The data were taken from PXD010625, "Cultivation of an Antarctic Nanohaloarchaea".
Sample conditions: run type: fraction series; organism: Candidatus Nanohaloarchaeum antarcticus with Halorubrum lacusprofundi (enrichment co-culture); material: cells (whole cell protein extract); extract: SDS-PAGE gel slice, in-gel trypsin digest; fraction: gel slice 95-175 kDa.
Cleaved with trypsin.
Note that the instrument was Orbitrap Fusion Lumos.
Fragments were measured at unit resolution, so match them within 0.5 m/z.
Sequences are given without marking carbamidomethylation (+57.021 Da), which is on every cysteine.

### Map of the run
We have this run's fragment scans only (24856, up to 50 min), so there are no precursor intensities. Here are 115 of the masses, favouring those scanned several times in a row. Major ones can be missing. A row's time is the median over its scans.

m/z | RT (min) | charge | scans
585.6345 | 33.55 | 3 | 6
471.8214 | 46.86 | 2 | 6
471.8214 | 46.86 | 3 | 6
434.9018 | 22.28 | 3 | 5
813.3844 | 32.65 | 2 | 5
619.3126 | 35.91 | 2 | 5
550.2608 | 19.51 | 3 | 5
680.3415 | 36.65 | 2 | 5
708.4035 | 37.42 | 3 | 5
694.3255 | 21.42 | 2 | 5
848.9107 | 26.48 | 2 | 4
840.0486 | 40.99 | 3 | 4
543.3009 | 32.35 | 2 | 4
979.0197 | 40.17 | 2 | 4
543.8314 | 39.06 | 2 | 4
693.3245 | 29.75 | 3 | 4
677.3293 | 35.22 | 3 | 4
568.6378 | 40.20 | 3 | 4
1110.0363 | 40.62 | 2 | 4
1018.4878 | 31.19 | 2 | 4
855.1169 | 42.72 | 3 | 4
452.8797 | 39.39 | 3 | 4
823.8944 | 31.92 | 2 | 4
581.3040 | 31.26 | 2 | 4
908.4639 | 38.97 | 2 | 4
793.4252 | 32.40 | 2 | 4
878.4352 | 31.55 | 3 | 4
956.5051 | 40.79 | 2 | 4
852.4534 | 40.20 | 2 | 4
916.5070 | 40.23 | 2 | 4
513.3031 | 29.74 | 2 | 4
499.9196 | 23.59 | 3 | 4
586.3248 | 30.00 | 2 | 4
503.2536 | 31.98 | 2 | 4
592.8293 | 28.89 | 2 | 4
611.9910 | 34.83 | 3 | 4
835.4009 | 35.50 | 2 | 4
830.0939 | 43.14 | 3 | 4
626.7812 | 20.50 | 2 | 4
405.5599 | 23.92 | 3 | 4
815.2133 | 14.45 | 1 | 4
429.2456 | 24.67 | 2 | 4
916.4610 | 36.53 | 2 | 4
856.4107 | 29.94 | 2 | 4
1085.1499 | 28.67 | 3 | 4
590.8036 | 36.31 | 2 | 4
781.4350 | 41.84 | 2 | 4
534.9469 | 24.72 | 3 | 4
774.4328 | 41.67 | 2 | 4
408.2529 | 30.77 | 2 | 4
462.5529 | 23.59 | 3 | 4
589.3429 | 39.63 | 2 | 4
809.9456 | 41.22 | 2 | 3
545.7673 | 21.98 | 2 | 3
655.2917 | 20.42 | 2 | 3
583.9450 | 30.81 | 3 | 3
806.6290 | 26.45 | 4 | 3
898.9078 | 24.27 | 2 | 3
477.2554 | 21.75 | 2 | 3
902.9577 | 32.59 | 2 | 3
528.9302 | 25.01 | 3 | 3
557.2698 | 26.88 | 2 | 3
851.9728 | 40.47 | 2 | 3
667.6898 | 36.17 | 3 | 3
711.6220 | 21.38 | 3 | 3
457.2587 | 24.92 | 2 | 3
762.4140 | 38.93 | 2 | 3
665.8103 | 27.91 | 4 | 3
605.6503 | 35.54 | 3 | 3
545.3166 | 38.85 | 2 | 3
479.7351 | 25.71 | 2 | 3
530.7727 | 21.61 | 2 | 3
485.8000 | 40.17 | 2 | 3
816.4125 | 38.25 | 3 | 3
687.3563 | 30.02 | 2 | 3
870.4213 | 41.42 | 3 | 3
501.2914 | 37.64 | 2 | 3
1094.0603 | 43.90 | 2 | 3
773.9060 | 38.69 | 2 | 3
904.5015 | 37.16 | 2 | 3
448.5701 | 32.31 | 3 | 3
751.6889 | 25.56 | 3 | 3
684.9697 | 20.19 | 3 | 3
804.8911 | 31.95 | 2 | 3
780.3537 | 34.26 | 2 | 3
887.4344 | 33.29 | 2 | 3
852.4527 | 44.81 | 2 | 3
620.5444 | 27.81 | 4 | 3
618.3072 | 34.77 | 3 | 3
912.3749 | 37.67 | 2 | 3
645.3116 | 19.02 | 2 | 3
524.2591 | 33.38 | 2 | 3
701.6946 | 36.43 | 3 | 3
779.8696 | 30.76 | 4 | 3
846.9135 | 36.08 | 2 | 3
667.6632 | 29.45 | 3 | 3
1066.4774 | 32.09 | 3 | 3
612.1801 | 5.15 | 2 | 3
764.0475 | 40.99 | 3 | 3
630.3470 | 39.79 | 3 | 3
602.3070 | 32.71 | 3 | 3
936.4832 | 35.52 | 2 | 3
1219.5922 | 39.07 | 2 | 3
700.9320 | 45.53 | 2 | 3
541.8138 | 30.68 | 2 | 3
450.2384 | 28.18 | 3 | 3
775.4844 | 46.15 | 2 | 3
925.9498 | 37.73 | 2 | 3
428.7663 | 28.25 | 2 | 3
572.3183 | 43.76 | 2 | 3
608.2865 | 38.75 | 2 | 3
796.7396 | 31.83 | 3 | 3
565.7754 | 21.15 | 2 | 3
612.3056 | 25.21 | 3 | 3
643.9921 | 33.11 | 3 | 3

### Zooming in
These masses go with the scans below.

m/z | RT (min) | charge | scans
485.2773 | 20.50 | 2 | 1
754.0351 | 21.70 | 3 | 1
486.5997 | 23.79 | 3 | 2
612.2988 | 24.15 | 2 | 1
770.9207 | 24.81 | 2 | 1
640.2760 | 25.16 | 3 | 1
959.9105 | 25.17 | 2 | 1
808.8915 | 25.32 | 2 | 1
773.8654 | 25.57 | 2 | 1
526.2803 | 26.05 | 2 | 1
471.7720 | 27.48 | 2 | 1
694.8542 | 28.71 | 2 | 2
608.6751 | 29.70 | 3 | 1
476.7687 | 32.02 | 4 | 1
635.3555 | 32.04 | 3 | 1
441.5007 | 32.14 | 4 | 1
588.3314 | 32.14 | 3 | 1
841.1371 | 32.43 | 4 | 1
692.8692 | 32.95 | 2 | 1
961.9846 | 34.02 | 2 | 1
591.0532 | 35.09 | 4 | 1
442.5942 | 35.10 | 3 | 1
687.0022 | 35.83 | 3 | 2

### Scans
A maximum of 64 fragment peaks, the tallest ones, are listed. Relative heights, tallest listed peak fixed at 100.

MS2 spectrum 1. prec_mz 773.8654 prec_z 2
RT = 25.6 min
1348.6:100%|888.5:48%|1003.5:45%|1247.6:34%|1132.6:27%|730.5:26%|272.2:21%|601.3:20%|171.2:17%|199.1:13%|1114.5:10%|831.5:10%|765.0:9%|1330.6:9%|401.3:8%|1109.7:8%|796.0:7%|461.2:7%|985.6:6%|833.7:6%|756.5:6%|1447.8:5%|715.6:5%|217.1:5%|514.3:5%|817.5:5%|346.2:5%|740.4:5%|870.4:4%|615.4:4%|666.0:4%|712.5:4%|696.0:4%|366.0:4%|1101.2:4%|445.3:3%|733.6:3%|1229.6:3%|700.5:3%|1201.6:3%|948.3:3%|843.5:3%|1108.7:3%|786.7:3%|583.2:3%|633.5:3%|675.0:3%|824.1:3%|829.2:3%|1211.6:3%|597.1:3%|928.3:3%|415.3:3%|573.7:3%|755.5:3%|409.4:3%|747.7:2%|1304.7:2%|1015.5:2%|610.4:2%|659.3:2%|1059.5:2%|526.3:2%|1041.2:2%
Fragment annotation: 171.2 [a2]; 199.1 [b2]; 272.2 [y2 or a3]; 401.3 [y3]; 415.3 [b4]; 514.3 [y4]; 526.3 [b5-H2O]; 601.3 [y5]; 659.3 [b6]; 675.0 [y12++]; 712.5 [y6-H2O]; 730.5 [y6]; 765.0 [precursor-H2O++]; 817.5 [b8]; 831.5 [y7]; 870.4 [y8-H2O]; 888.5 [y8]; 985.6 [y9-H2O]; 1003.5 [y9]; 1015.5 [b10-H2O]; 1114.5 [y10-H2O]; 1132.6 [y10]; 1229.6 [y11-H2O]; 1247.6 [y11]; 1330.6 [y12-H2O]; 1348.6 [y12]; 1447.8 [y13]
Call: VVTDEDGTESIEPR (0.99)

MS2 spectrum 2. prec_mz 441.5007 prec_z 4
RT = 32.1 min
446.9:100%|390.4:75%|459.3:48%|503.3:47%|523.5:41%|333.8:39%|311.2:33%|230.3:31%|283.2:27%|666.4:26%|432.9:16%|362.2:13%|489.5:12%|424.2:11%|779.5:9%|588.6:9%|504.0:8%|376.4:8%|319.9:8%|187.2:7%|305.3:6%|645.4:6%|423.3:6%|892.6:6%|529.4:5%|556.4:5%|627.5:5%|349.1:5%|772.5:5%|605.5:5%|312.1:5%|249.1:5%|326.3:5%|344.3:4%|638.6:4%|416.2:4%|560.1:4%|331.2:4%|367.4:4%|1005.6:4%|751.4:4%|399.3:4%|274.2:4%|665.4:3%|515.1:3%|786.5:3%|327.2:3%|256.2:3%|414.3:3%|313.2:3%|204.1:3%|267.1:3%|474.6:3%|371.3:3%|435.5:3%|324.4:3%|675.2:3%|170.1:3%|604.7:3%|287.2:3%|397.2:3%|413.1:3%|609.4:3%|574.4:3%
Fragment annotation: 187.2 [y2-NH3]; 204.1 [y2]; 230.3 [y5++]; 283.2 [b3-H2O]; 287.2 [y3-H2O]; 305.3 [y3]; 333.8 [b6++]; 344.3 [y4-H2O]; 362.2 [y4]; 390.4 [b7++]; 399.3 [b4-NH3]; 416.2 [b4]; 446.9 [b8++]; 459.3 [y5]; 503.3 [b9++]; 529.4 [b5]; 588.6 [b11++]; 627.5 [y7-H2O]; 645.4 [y7]; 666.4 [b6]; 779.5 [b7]; 892.6 [b8]; 1005.6 [b9]
Call: SRGDLHLLLIGEPGTGK (0.99)

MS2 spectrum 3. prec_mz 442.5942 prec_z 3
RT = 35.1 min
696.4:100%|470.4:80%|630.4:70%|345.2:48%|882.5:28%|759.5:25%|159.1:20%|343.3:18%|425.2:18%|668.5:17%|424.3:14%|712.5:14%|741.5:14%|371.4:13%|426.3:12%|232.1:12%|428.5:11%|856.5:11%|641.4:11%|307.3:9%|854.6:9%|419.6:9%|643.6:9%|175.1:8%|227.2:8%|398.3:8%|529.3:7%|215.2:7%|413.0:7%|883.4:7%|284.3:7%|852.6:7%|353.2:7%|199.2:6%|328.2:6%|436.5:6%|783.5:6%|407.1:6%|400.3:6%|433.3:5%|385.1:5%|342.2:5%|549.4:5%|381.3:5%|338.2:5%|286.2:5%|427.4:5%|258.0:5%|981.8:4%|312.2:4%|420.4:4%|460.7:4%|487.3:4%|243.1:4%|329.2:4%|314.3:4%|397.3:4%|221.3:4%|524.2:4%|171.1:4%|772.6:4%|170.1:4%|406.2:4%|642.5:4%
Fragment annotation: 159.1 [imm. W]; 175.1 [y1]; 215.2 [y2-NH3]; 232.1 [y2]; 284.3 [b5++]; 343.3 [a3]; 345.2 [y3]; 371.4 [b3 or y6-H2O++]; 470.4 [b4]; 549.4 [b5-H2O]; 630.4 [y5]; 696.4 [b6]; 741.5 [y6-H2O]; 759.5 [y6]; 856.5 [y7]; 882.5 [b7]; 883.4 [b7 13C]
Call: RLTVPEWVLGR (0.99)

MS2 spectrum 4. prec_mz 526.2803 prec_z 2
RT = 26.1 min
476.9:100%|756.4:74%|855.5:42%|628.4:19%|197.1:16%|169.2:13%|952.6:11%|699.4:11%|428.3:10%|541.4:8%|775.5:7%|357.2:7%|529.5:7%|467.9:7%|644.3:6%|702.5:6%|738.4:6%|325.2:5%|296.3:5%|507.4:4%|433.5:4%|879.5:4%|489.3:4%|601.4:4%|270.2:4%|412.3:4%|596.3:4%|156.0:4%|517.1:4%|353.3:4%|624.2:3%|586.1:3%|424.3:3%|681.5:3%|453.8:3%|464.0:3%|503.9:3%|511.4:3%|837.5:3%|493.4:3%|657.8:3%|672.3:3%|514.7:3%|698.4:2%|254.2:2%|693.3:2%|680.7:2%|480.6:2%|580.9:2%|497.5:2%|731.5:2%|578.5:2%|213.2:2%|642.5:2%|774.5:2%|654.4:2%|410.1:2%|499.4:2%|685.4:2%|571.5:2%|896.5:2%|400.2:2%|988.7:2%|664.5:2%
Fragment annotation: 169.2 [a2]; 197.1 [b2]; 213.2 [y2]; 270.2 [y3]; 296.3 [b3]; 325.2 [a4]; 353.3 [b4]; 357.2 [y4]; 424.3 [b5]; 428.3 [y5]; 476.9 [y11++]; 511.4 [b6]; 541.4 [y6]; 628.4 [y7]; 681.5 [y8-H2O]; 699.4 [y8]; 738.4 [y9-H2O]; 756.4 [y9]; 837.5 [y10-H2O]; 855.5 [y10]; 896.5 [b11]; 952.6 [y11]
Call: VPVGASLASGGH (0.99)

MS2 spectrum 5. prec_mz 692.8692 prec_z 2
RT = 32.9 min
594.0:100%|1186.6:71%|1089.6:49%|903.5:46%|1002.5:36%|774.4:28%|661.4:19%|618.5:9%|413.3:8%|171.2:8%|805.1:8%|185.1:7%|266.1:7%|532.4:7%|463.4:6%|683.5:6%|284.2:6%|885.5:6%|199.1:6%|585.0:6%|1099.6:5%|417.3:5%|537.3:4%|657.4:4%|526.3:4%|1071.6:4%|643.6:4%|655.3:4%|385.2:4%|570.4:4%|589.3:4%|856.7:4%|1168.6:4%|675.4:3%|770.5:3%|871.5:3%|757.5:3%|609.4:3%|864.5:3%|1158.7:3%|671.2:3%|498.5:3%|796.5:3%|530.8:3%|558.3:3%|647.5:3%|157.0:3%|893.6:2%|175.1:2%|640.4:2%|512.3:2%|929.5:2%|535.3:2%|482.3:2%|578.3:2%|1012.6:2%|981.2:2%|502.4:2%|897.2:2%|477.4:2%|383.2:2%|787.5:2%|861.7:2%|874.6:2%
Fragment annotation: 171.2 [a2]; 175.1 [y1]; 199.1 [b2]; 383.2 [b4]; 417.3 [y3]; 482.3 [b5]; 532.4 [y4]; 594.0 [y10++]; 661.4 [y5]; 757.5 [y6-NH3]; 774.4 [y6]; 885.5 [y7-H2O]; 903.5 [y7]; 1002.5 [y8]; 1071.6 [y9-H2O]; 1089.6 [y9]; 1168.6 [y10-H2O]; 1186.6 [y10]
Call: VVPSVELEDIER (0.99)

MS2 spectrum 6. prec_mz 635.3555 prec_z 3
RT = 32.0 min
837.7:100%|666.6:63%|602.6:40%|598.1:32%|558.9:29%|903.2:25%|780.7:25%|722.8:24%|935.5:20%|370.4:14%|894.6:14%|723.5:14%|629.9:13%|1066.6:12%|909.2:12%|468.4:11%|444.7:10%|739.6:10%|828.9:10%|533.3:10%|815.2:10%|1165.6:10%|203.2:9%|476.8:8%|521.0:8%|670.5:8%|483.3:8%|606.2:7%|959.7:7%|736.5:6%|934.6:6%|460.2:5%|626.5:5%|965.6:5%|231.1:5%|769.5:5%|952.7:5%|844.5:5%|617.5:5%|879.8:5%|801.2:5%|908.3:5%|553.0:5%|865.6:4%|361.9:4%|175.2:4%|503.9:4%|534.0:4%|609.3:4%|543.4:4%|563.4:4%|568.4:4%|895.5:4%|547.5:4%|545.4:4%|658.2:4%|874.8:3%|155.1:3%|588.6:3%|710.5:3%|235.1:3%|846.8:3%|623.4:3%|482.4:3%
Fragment annotation: 175.2 [y1]; 203.2 [a2]; 231.1 [b2]; 370.4 [y6++]; 460.2 [b4]; 476.8 [b8++ or y9++]; 521.0 [y14+++]; 533.3 [y10++]; 543.4 [y4]; 558.9 [y15+++]; 598.1 [y11++]; 602.6 [y16+++]; 666.6 [y12++]; 710.5 [b6]; 739.6 [y6]; 780.7 [y14++]; 837.7 [y15++]; 865.6 [b16++]; 903.2 [y16++]; 935.5 [b8-NH3 or y9-NH3]; 1066.6 [b10]; 1165.6 [b11]
Call: VMNDLHEIGGVPVVLRR (0.99)

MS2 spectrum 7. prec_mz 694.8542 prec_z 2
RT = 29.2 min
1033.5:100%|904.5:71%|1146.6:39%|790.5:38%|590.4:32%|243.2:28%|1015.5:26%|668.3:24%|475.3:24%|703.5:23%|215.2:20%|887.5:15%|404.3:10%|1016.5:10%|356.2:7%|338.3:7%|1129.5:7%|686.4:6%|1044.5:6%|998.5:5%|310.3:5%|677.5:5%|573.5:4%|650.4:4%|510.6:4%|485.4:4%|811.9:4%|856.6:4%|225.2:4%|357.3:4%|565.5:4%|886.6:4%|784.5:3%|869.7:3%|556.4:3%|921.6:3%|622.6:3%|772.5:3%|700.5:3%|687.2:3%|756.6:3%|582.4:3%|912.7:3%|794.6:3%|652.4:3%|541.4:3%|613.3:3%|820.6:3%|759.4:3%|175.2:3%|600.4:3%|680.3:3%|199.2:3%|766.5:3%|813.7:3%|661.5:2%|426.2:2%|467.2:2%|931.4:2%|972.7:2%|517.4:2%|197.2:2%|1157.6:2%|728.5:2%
Fragment annotation: 175.2 [y1]; 215.2 [a2]; 225.2 [b2-H2O]; 243.2 [b2]; 338.3 [b3-H2O]; 356.2 [b3]; 404.3 [y4]; 475.3 [y5]; 485.4 [b4]; 517.4 [y10++]; 582.4 [b5-NH3]; 590.4 [y6]; 668.3 [b6-H2O]; 703.5 [y7]; 772.5 [y8-H2O]; 790.5 [y8]; 887.5 [y9-NH3]; 904.5 [y9]; 1015.5 [y10-H2O]; 1033.5 [y10]; 1129.5 [y11-NH3]; 1146.6 [y11]
Call: ELIENSLDAGATR (0.99)

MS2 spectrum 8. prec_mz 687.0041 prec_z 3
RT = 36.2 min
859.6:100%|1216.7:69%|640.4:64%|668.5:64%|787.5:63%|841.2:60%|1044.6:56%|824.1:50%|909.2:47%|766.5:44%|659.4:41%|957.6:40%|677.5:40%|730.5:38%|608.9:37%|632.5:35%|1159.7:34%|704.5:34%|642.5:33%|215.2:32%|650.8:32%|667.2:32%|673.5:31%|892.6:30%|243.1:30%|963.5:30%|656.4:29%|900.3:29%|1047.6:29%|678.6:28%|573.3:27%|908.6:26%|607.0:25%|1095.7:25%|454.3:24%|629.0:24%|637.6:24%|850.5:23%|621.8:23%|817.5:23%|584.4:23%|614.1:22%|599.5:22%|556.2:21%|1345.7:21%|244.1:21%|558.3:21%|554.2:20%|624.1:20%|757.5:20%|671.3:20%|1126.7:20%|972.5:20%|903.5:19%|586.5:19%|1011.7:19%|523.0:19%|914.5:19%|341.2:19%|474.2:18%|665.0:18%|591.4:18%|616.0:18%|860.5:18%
Fragment annotation: 215.2 [a2]; 243.1 [b2]; 341.2 [y3]; 454.3 [y4]; 523.0 [y10++]; 599.5 [b6]; 608.9 [y12++]; 640.4 [y6]; 673.5 [y13++]; 757.5 [y15-H2O++]; 766.5 [y15++]; 787.5 [y7]; 824.1 [y16++]; 850.5 [y17-H2O++]; 859.6 [y17++]; 909.2 [y18++]; 957.6 [y9]; 1044.6 [y10]; 1159.7 [y11]; 1216.7 [y12]; 1345.7 [y13]
Call: ELVADADEGDSGLFSVLGHK (0.99)

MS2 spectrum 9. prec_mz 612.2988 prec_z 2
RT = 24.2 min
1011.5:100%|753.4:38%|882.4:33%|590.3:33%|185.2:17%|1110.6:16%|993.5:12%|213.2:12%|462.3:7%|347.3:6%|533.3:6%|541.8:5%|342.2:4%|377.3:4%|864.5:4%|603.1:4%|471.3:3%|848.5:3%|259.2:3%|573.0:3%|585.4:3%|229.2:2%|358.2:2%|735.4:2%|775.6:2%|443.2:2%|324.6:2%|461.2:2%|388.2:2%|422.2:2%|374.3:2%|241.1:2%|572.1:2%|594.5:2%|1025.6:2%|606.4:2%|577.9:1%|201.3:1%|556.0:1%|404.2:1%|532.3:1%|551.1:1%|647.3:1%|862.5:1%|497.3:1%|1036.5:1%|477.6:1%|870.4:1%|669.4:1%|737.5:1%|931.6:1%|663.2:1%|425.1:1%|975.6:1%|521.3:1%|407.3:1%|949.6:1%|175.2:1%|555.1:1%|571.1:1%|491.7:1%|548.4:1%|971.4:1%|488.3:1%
Fragment annotation: 185.2 [a2]; 213.2 [b2]; 229.2 [y2-NH3]; 342.2 [b3]; 347.3 [y3]; 377.3 [y7++]; 443.2 [a4]; 462.3 [y4]; 471.3 [b4]; 533.3 [y5]; 590.3 [y6]; 735.4 [y7-H2O]; 753.4 [y7]; 864.5 [y8-H2O]; 882.4 [y8]; 993.5 [y9-H2O]; 1011.5 [y9]; 1110.6 [y10]
Call: IVEEYGADTAR (0.99)

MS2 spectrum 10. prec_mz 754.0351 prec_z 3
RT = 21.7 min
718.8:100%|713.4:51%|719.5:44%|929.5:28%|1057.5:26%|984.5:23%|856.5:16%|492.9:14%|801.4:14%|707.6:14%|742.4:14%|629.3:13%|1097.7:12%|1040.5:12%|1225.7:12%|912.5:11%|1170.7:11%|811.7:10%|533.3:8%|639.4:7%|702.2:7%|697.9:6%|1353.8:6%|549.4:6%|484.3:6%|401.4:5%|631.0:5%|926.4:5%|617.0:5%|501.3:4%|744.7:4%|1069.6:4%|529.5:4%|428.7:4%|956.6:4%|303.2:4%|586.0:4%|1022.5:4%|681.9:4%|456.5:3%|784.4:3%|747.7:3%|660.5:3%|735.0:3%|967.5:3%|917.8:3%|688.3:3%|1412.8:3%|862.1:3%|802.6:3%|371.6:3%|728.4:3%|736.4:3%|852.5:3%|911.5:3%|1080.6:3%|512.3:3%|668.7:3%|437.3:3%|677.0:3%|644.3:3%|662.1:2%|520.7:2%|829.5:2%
Fragment annotation: no ion series assigned
Call: unassigned

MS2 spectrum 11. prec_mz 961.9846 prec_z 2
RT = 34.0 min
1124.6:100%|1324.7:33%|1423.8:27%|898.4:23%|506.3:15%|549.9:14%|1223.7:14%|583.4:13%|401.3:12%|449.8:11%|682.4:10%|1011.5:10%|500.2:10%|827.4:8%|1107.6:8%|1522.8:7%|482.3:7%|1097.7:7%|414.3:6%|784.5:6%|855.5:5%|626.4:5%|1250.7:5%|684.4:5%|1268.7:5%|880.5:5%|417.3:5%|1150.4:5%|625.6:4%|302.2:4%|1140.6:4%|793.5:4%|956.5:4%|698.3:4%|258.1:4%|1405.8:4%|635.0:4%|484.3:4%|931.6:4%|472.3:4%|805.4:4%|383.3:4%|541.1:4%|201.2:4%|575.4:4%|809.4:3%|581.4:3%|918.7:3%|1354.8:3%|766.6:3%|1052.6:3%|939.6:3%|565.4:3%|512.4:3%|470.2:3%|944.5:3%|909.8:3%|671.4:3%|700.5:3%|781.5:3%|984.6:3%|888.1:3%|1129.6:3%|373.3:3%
Fragment annotation: 201.2 [b2]; 302.2 [a3]; 373.3 [a4]; 383.3 [b4-H2O]; 401.3 [b4]; 417.3 [y3]; 472.3 [a5]; 482.3 [b5-H2O]; 500.2 [b5]; 581.4 [b6-H2O]; 682.4 [b7-H2O]; 700.5 [b7]; 781.5 [b8-H2O]; 793.5 [y6]; 956.5 [y7]; 1107.6 [y9-NH3]; 1124.6 [y9]; 1223.7 [y10]; 1324.7 [y11]; 1405.8 [y12-H2O]; 1423.8 [y12]; 1522.8 [y13]
Call: VTEAVVTVPAYFNDNQR (0.99)

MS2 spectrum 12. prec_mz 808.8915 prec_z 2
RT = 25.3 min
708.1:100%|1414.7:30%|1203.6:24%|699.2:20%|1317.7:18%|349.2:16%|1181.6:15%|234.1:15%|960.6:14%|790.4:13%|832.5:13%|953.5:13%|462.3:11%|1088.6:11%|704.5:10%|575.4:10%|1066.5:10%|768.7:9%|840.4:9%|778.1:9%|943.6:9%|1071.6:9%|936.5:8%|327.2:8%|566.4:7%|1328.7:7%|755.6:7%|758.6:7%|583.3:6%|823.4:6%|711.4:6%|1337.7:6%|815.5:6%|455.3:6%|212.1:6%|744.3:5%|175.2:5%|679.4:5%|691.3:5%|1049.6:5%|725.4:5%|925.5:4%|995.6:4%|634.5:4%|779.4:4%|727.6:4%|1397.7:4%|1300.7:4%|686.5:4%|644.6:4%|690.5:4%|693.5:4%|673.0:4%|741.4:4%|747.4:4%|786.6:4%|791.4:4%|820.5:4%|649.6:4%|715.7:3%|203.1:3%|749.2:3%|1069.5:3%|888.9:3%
Fragment annotation: 175.2 [a2]; 203.1 [b2]; 234.1 [y2]; 349.2 [y3]; 462.3 [y4]; 575.4 [y5]; 704.5 [y6]; 708.1 [y12++]; 758.6 [y13++]; 815.5 [y7-NH3]; 832.5 [y7]; 943.6 [y8-NH3]; 960.6 [y8]; 1071.6 [y9-NH3]; 1088.6 [y9]; 1203.6 [y10]; 1300.7 [y11-NH3]; 1317.7 [y11]; 1397.7 [y12-NH3]; 1414.7 [y12]
Call: TTPNDQQQELIDSK (0.99)

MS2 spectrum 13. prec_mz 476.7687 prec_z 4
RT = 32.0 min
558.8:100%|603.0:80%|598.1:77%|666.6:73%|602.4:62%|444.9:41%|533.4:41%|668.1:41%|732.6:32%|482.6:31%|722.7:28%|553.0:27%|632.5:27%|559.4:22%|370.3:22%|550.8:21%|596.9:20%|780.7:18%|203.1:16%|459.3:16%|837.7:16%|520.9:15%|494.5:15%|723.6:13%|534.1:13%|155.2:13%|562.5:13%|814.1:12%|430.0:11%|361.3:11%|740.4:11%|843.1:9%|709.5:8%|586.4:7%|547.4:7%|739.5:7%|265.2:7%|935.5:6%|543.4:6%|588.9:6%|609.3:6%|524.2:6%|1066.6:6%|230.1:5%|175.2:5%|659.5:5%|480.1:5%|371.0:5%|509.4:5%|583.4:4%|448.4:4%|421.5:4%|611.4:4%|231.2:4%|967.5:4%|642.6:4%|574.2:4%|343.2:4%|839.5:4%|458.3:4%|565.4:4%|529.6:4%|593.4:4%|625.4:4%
The same neutral mass as scan 6, at another charge and at about the same time. Shared peaks include that scan's y10++, y11++, y12++, y14++, y14+++, y15++, y15+++ and y16+++.
Fragment annotation: 175.2 [y1]; 203.1 [a2]; 370.3 [y6++]; 444.9 [y12+++]; 448.4 [y8++]; 482.6 [y13+++]; 520.9 [y14+++]; 533.4 [y10++]; 543.4 [y4]; 558.8 [y15+++]; 583.4 [b11++]; 598.1 [y11++]; 602.4 [y16+++]; 625.4 [y5-NH3]; 642.6 [y5]; 666.6 [y12++]; 739.5 [y6]; 780.7 [y14++]; 837.7 [y15++]; 839.5 [b7]; 1066.6 [b10]
Call: VMNDLHEIGGVPVVLRR (0.99)

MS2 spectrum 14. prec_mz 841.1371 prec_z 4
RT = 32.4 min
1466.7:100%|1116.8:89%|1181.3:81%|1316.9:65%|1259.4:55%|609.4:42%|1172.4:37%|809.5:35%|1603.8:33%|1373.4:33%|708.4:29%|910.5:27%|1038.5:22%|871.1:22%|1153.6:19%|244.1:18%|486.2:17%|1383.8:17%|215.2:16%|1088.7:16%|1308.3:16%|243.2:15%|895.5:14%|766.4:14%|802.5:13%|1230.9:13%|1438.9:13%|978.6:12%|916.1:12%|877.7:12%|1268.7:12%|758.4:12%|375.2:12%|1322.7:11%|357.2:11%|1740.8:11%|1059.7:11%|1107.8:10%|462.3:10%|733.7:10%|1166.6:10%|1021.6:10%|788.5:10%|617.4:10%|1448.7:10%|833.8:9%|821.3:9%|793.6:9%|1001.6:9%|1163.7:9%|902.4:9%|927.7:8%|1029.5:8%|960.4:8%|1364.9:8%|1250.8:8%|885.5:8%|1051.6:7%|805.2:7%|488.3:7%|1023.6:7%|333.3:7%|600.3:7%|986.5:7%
Fragment annotation: 215.2 [a2]; 243.2 [b2]; 333.3 [y3]; 357.2 [b3]; 462.3 [y4]; 486.2 [b4]; 600.3 [b5-NH3]; 609.4 [y5]; 617.4 [b5]; 708.4 [y6]; 802.5 [y14++ or b15-H2O++]; 809.5 [y7]; 871.1 [y15++ or b16-H2O++]; 902.4 [b8]; 910.5 [y8]; 916.1 [y25+++]; 927.7 [y16++]; 1001.6 [b9]; 1021.6 [y9-NH3]; 1038.5 [y9]; 1059.7 [y18++]; 1116.8 [y20++]; 1153.6 [y10]; 1181.3 [y21++]; 1230.9 [y22++]; 1259.4 [y23++]; 1268.7 [y11 or b23-NH3++]; 1316.9 [y24++]; 1373.4 [y25++]; 1438.9 [y26++]; 1448.7 [y13-H2O]; 1466.7 [y13]; 1603.8 [y14]; 1740.8 [y15]
Call: IENEMLDGVEGGYTIHHPTDDQTTVFEASR (0.99)

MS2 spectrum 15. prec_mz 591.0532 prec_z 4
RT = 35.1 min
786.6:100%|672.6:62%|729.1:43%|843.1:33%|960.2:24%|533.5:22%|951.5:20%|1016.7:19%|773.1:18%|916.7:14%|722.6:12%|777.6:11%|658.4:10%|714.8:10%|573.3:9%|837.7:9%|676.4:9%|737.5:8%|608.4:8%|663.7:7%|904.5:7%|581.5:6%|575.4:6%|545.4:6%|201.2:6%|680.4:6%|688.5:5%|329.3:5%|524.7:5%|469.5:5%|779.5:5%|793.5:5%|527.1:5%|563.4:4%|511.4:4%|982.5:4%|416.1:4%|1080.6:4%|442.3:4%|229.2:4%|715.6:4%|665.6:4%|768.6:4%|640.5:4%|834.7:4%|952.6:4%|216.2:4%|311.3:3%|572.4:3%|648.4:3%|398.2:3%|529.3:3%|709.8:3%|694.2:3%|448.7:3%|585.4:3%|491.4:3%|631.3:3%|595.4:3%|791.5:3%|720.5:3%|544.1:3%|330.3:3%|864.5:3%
Fragment annotation: 201.2 [b2]; 311.3 [b3-H2O]; 329.3 [b3]; 442.3 [b4]; 511.4 [b5-H2O]; 529.3 [b5]; 533.5 [y8++]; 595.4 [y4]; 658.4 [b6-H2O]; 672.6 [y10++]; 676.4 [b6]; 729.1 [y11++]; 777.6 [y12-H2O++]; 786.6 [y12++]; 843.1 [y13++]; 904.5 [b8]; 916.7 [y14++]; 960.2 [y15++]; 1016.7 [y16++]; 1080.6 [y17++]
Call: ISQLSFLDLYDQGREYREK with an M+1 precursor (0.99)

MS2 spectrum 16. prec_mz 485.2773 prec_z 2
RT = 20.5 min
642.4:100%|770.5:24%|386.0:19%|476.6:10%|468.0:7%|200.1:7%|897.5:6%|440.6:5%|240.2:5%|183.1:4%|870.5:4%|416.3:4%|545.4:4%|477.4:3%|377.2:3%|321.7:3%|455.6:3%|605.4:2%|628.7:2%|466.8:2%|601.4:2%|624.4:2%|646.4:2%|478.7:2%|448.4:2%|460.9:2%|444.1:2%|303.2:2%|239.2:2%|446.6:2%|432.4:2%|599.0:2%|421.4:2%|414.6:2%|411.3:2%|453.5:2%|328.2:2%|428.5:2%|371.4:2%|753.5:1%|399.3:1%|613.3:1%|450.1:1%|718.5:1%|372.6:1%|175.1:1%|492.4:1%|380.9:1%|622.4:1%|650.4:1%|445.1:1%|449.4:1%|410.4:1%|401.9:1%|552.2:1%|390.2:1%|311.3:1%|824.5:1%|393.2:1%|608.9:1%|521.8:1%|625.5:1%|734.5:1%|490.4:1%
Fragment annotation: 183.1 [b2-NH3]; 200.1 [b2]; 321.7 [y6++]; 386.0 [y7++]; 416.3 [y4]; 476.6 [precursor-H2O++]; 545.4 [y5]; 624.4 [y6-H2O]; 625.5 [y6-H2O 13C]; 642.4 [y6]; 770.5 [y7]
Call: AQKPELAGR (0.99)

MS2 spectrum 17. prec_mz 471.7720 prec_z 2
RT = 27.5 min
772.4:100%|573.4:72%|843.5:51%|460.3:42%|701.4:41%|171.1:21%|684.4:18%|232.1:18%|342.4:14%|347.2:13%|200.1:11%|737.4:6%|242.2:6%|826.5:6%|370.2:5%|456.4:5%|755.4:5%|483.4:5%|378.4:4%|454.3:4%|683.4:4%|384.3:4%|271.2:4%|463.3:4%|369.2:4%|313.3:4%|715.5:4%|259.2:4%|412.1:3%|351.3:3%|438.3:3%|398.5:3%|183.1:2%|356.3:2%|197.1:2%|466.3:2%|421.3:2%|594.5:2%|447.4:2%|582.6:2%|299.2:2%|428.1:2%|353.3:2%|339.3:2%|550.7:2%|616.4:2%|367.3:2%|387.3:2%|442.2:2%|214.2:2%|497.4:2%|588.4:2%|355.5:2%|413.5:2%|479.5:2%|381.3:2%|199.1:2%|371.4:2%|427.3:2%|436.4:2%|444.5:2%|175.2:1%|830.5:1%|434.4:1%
Fragment annotation: 171.1 [b2]; 232.1 [y2]; 242.2 [b3]; 342.4 [y6-H2O++]; 347.2 [y3]; 351.3 [y6++]; 370.2 [b4]; 460.3 [y4]; 466.3 [b5-NH3]; 483.4 [b5]; 573.4 [y5]; 684.4 [y6-NH3]; 701.4 [y6]; 755.4 [y7-NH3]; 772.4 [y7]; 826.5 [y8-NH3]; 843.5 [y8]
Call: VAAQLLDGR (0.99)

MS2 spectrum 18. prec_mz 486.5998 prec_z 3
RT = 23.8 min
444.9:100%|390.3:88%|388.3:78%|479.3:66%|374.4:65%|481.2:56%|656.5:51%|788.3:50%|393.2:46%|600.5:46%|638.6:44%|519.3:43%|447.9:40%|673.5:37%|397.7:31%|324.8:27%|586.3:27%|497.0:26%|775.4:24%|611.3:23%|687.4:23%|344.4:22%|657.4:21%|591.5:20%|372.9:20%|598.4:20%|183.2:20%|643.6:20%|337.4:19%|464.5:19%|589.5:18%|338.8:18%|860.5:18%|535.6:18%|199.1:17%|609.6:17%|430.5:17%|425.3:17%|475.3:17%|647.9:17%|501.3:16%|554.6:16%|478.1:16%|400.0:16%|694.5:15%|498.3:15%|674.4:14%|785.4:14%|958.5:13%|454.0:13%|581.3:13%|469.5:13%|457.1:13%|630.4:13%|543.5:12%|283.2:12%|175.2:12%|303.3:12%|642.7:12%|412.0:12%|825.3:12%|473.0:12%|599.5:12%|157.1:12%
Fragment annotation: no ion series assigned
Call: unassigned

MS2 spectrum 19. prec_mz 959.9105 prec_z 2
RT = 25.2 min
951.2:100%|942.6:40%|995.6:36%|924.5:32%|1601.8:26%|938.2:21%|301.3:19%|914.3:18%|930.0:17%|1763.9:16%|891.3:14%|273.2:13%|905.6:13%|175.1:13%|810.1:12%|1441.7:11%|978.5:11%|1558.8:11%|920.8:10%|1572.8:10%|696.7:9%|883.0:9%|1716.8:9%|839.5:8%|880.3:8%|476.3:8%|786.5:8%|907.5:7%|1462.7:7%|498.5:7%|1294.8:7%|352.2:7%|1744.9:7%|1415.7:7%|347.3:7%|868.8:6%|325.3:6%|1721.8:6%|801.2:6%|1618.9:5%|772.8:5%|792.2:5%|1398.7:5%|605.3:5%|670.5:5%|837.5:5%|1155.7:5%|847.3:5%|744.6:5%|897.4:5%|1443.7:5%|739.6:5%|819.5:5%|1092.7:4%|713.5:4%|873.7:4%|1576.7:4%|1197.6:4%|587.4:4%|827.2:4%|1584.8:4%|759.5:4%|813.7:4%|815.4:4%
Fragment annotation: 175.1 [y1]; 273.2 [a2]; 301.3 [b2]; 347.3 [y3]; 476.3 [y4]; 587.4 [y5-H2O]; 605.3 [y5]; 744.6 [y6-NH3]; 810.1 [y13++]; 891.3 [y14++]; 924.5 [y7]; 951.2 [precursor-H2O++]; 978.5 [b8-NH3 or y8-NH3]; 995.6 [y8]; 1092.7 [y9-H2O]; 1197.6 [y10]; 1294.8 [y11-NH3]; 1415.7 [a11]; 1441.7 [y12-NH3]; 1443.7 [b11]; 1572.8 [b12]; 1601.8 [y13-NH3]; 1618.9 [y13]; 1716.8 [a14]; 1744.9 [b14]; 1763.9 [y14-H2O]
Call: HYCFNSDAYREETAR (0.99)

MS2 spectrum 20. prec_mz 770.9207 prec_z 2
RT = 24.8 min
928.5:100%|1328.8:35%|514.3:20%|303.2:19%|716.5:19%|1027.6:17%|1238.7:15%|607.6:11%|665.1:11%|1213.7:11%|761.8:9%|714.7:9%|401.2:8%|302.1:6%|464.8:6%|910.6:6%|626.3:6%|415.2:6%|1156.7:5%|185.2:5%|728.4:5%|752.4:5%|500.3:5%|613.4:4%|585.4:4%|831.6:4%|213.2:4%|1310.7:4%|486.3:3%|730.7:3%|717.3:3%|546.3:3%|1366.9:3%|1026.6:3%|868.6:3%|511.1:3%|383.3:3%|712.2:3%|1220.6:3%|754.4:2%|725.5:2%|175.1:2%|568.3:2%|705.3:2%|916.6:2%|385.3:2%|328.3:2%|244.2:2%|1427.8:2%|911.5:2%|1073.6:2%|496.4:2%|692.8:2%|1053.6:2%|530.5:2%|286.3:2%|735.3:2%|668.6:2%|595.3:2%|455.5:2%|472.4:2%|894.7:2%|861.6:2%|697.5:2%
Fragment annotation: 175.1 [y1]; 185.2 [a2]; 213.2 [b2]; 286.3 [y2-NH3]; 303.2 [y2]; 328.3 [b3]; 385.3 [b4]; 401.2 [y3-NH3]; 464.8 [y8++]; 486.3 [a5]; 496.4 [b5-H2O]; 514.3 [b5]; 546.3 [y4]; 585.4 [a6]; 595.3 [b6-H2O]; 607.6 [y11++]; 613.4 [b6]; 665.1 [y12++]; 714.7 [y13++]; 716.5 [y6]; 717.3 [y6 13C]; 761.8 [precursor-H2O++]; 831.6 [y7]; 910.6 [y8-H2O]; 928.5 [y8]; 1027.6 [y9]; 1156.7 [y10]; 1213.7 [y11]; 1220.6 [b12-H2O]; 1238.7 [b12]; 1310.7 [y12-H2O]; 1328.8 [y12]; 1366.9 [b13]; 1427.8 [y13]
Call: IVDGEVPDGLKDKR (0.99)

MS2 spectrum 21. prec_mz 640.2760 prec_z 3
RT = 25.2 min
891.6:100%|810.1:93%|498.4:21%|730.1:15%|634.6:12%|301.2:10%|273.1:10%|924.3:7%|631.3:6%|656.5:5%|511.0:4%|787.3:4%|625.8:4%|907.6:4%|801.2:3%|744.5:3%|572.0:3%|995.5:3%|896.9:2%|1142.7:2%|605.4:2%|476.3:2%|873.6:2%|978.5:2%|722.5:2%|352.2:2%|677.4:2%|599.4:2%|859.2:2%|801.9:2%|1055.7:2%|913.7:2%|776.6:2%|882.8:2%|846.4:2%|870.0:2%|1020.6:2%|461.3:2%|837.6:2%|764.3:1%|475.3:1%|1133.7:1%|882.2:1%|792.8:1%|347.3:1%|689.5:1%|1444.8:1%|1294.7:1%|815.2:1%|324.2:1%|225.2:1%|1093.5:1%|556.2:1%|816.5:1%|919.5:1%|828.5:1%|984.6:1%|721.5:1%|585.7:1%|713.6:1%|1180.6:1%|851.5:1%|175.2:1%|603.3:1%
The same neutral mass as scan 19, at another charge and at about the same time. The peaks in common include scan 19's b2, y4, y5, y13++ and y14++.
Fragment annotation: 273.1 [a2]; 301.2 [b2]; 476.3 [y4]; 498.4 [y8++ or b8++]; 605.4 [y5]; 634.6 [precursor-H2O+++]; 656.5 [y11++]; 730.1 [y12++]; 744.5 [y6-NH3]; 787.3 [b12++]; 810.1 [y13++]; 891.6 [y14++]
Call: HYCFNSDAYREETAR (0.99)

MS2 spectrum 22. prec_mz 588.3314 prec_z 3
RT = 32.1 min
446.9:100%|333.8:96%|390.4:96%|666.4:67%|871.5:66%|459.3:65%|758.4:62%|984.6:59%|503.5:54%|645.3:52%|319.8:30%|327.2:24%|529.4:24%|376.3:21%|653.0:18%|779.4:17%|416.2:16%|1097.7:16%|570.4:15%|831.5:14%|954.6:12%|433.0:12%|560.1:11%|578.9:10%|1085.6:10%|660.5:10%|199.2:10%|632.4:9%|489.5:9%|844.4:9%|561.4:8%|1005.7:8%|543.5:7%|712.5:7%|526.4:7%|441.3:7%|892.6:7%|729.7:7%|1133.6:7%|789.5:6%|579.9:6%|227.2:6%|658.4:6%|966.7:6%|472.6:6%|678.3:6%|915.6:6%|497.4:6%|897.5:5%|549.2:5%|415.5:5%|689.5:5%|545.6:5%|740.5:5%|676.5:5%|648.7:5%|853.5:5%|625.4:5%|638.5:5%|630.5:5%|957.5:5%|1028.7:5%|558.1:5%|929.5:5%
Same neutral mass as scan 2, in a different charge state and at about the same time. Recurring here: scan 2's b7, b7++, b8, b8++, b9, b9++, y5 and y7.
Fragment annotation: 227.2 [b2-NH3]; 333.8 [b6++]; 390.4 [b7++]; 416.2 [b4]; 441.3 [y5-H2O]; 446.9 [b8++]; 459.3 [y5]; 503.5 [b9++]; 529.4 [b5]; 560.1 [b10++]; 570.4 [y6-H2O]; 645.3 [y7]; 653.0 [b12++]; 666.4 [b6]; 740.5 [y8-H2O]; 758.4 [y8]; 779.4 [b7]; 853.5 [y9-H2O]; 871.5 [y9]; 892.6 [b8]; 984.6 [y10]; 1005.7 [b9]; 1097.7 [y11]
Call: SRGDLHLLLIGEPGTGK (0.99)

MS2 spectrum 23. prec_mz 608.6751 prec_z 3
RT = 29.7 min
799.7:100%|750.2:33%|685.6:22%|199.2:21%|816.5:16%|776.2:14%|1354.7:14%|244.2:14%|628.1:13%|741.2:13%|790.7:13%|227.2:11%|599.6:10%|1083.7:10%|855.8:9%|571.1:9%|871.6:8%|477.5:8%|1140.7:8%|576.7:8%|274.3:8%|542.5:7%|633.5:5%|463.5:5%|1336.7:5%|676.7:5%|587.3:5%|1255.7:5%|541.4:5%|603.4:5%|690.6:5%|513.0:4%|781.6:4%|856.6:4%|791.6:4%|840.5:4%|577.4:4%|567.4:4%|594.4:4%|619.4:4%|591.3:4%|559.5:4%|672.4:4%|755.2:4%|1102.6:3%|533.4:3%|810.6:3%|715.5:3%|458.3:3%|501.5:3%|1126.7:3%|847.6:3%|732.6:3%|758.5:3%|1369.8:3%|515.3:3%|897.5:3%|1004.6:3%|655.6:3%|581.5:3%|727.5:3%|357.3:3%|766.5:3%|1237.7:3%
Fragment annotation: 199.2 [a2]; 227.2 [b2]; 244.2 [y2]; 357.3 [y3]; 571.1 [y11++ or y16+++]; 587.3 [y5]; 628.1 [y12++]; 685.6 [y13++]; 715.5 [y6]; 750.2 [y14++]; 790.7 [y15-H2O++ or b15++]; 799.7 [y15++]; 816.5 [y7]; 855.8 [y16++]; 1083.7 [y10]; 1140.7 [y11]; 1237.7 [b12]; 1369.8 [y13]
Call: LIVEDNGPGLTKE[+14.0157]SLPK (0.80); else something else (0.20)

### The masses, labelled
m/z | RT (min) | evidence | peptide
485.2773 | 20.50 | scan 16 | AQKPELAGR
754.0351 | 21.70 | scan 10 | no label
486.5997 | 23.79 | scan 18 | no label
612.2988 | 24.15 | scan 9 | IVEEYGADTAR
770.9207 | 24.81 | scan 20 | IVDGEVPDGLKDKR
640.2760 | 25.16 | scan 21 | HYCFNSDAYREETAR
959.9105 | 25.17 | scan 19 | HYCFNSDAYREETAR
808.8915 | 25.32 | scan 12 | TTPNDQQQELIDSK
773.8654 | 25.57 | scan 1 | VVTDEDGTESIEPR
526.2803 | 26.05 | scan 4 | VPVGASLASGGH
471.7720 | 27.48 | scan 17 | VAAQLLDGR
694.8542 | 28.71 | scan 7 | ELIENSLDAGATR
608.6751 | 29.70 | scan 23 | LIVEDNGPGLTKE[+14.0157]SLPK (uncertain)
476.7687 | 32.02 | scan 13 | VMNDLHEIGGVPVVLRR
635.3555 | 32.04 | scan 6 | VMNDLHEIGGVPVVLRR
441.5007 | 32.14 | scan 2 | SRGDLHLLLIGEPGTGK
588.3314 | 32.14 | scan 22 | SRGDLHLLLIGEPGTGK
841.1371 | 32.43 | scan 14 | IENEMLDGVEGGYTIHHPTDDQTTVFEASR
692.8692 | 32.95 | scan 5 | VVPSVELEDIER
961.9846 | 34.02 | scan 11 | VTEAVVTVPAYFNDNQR
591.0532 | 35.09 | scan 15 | ISQLSFLDLYDQGREYREK with an M+1 precursor
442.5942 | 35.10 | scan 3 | RLTVPEWVLGR
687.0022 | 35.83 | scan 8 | ELVADADEGDSGLFSVLGHK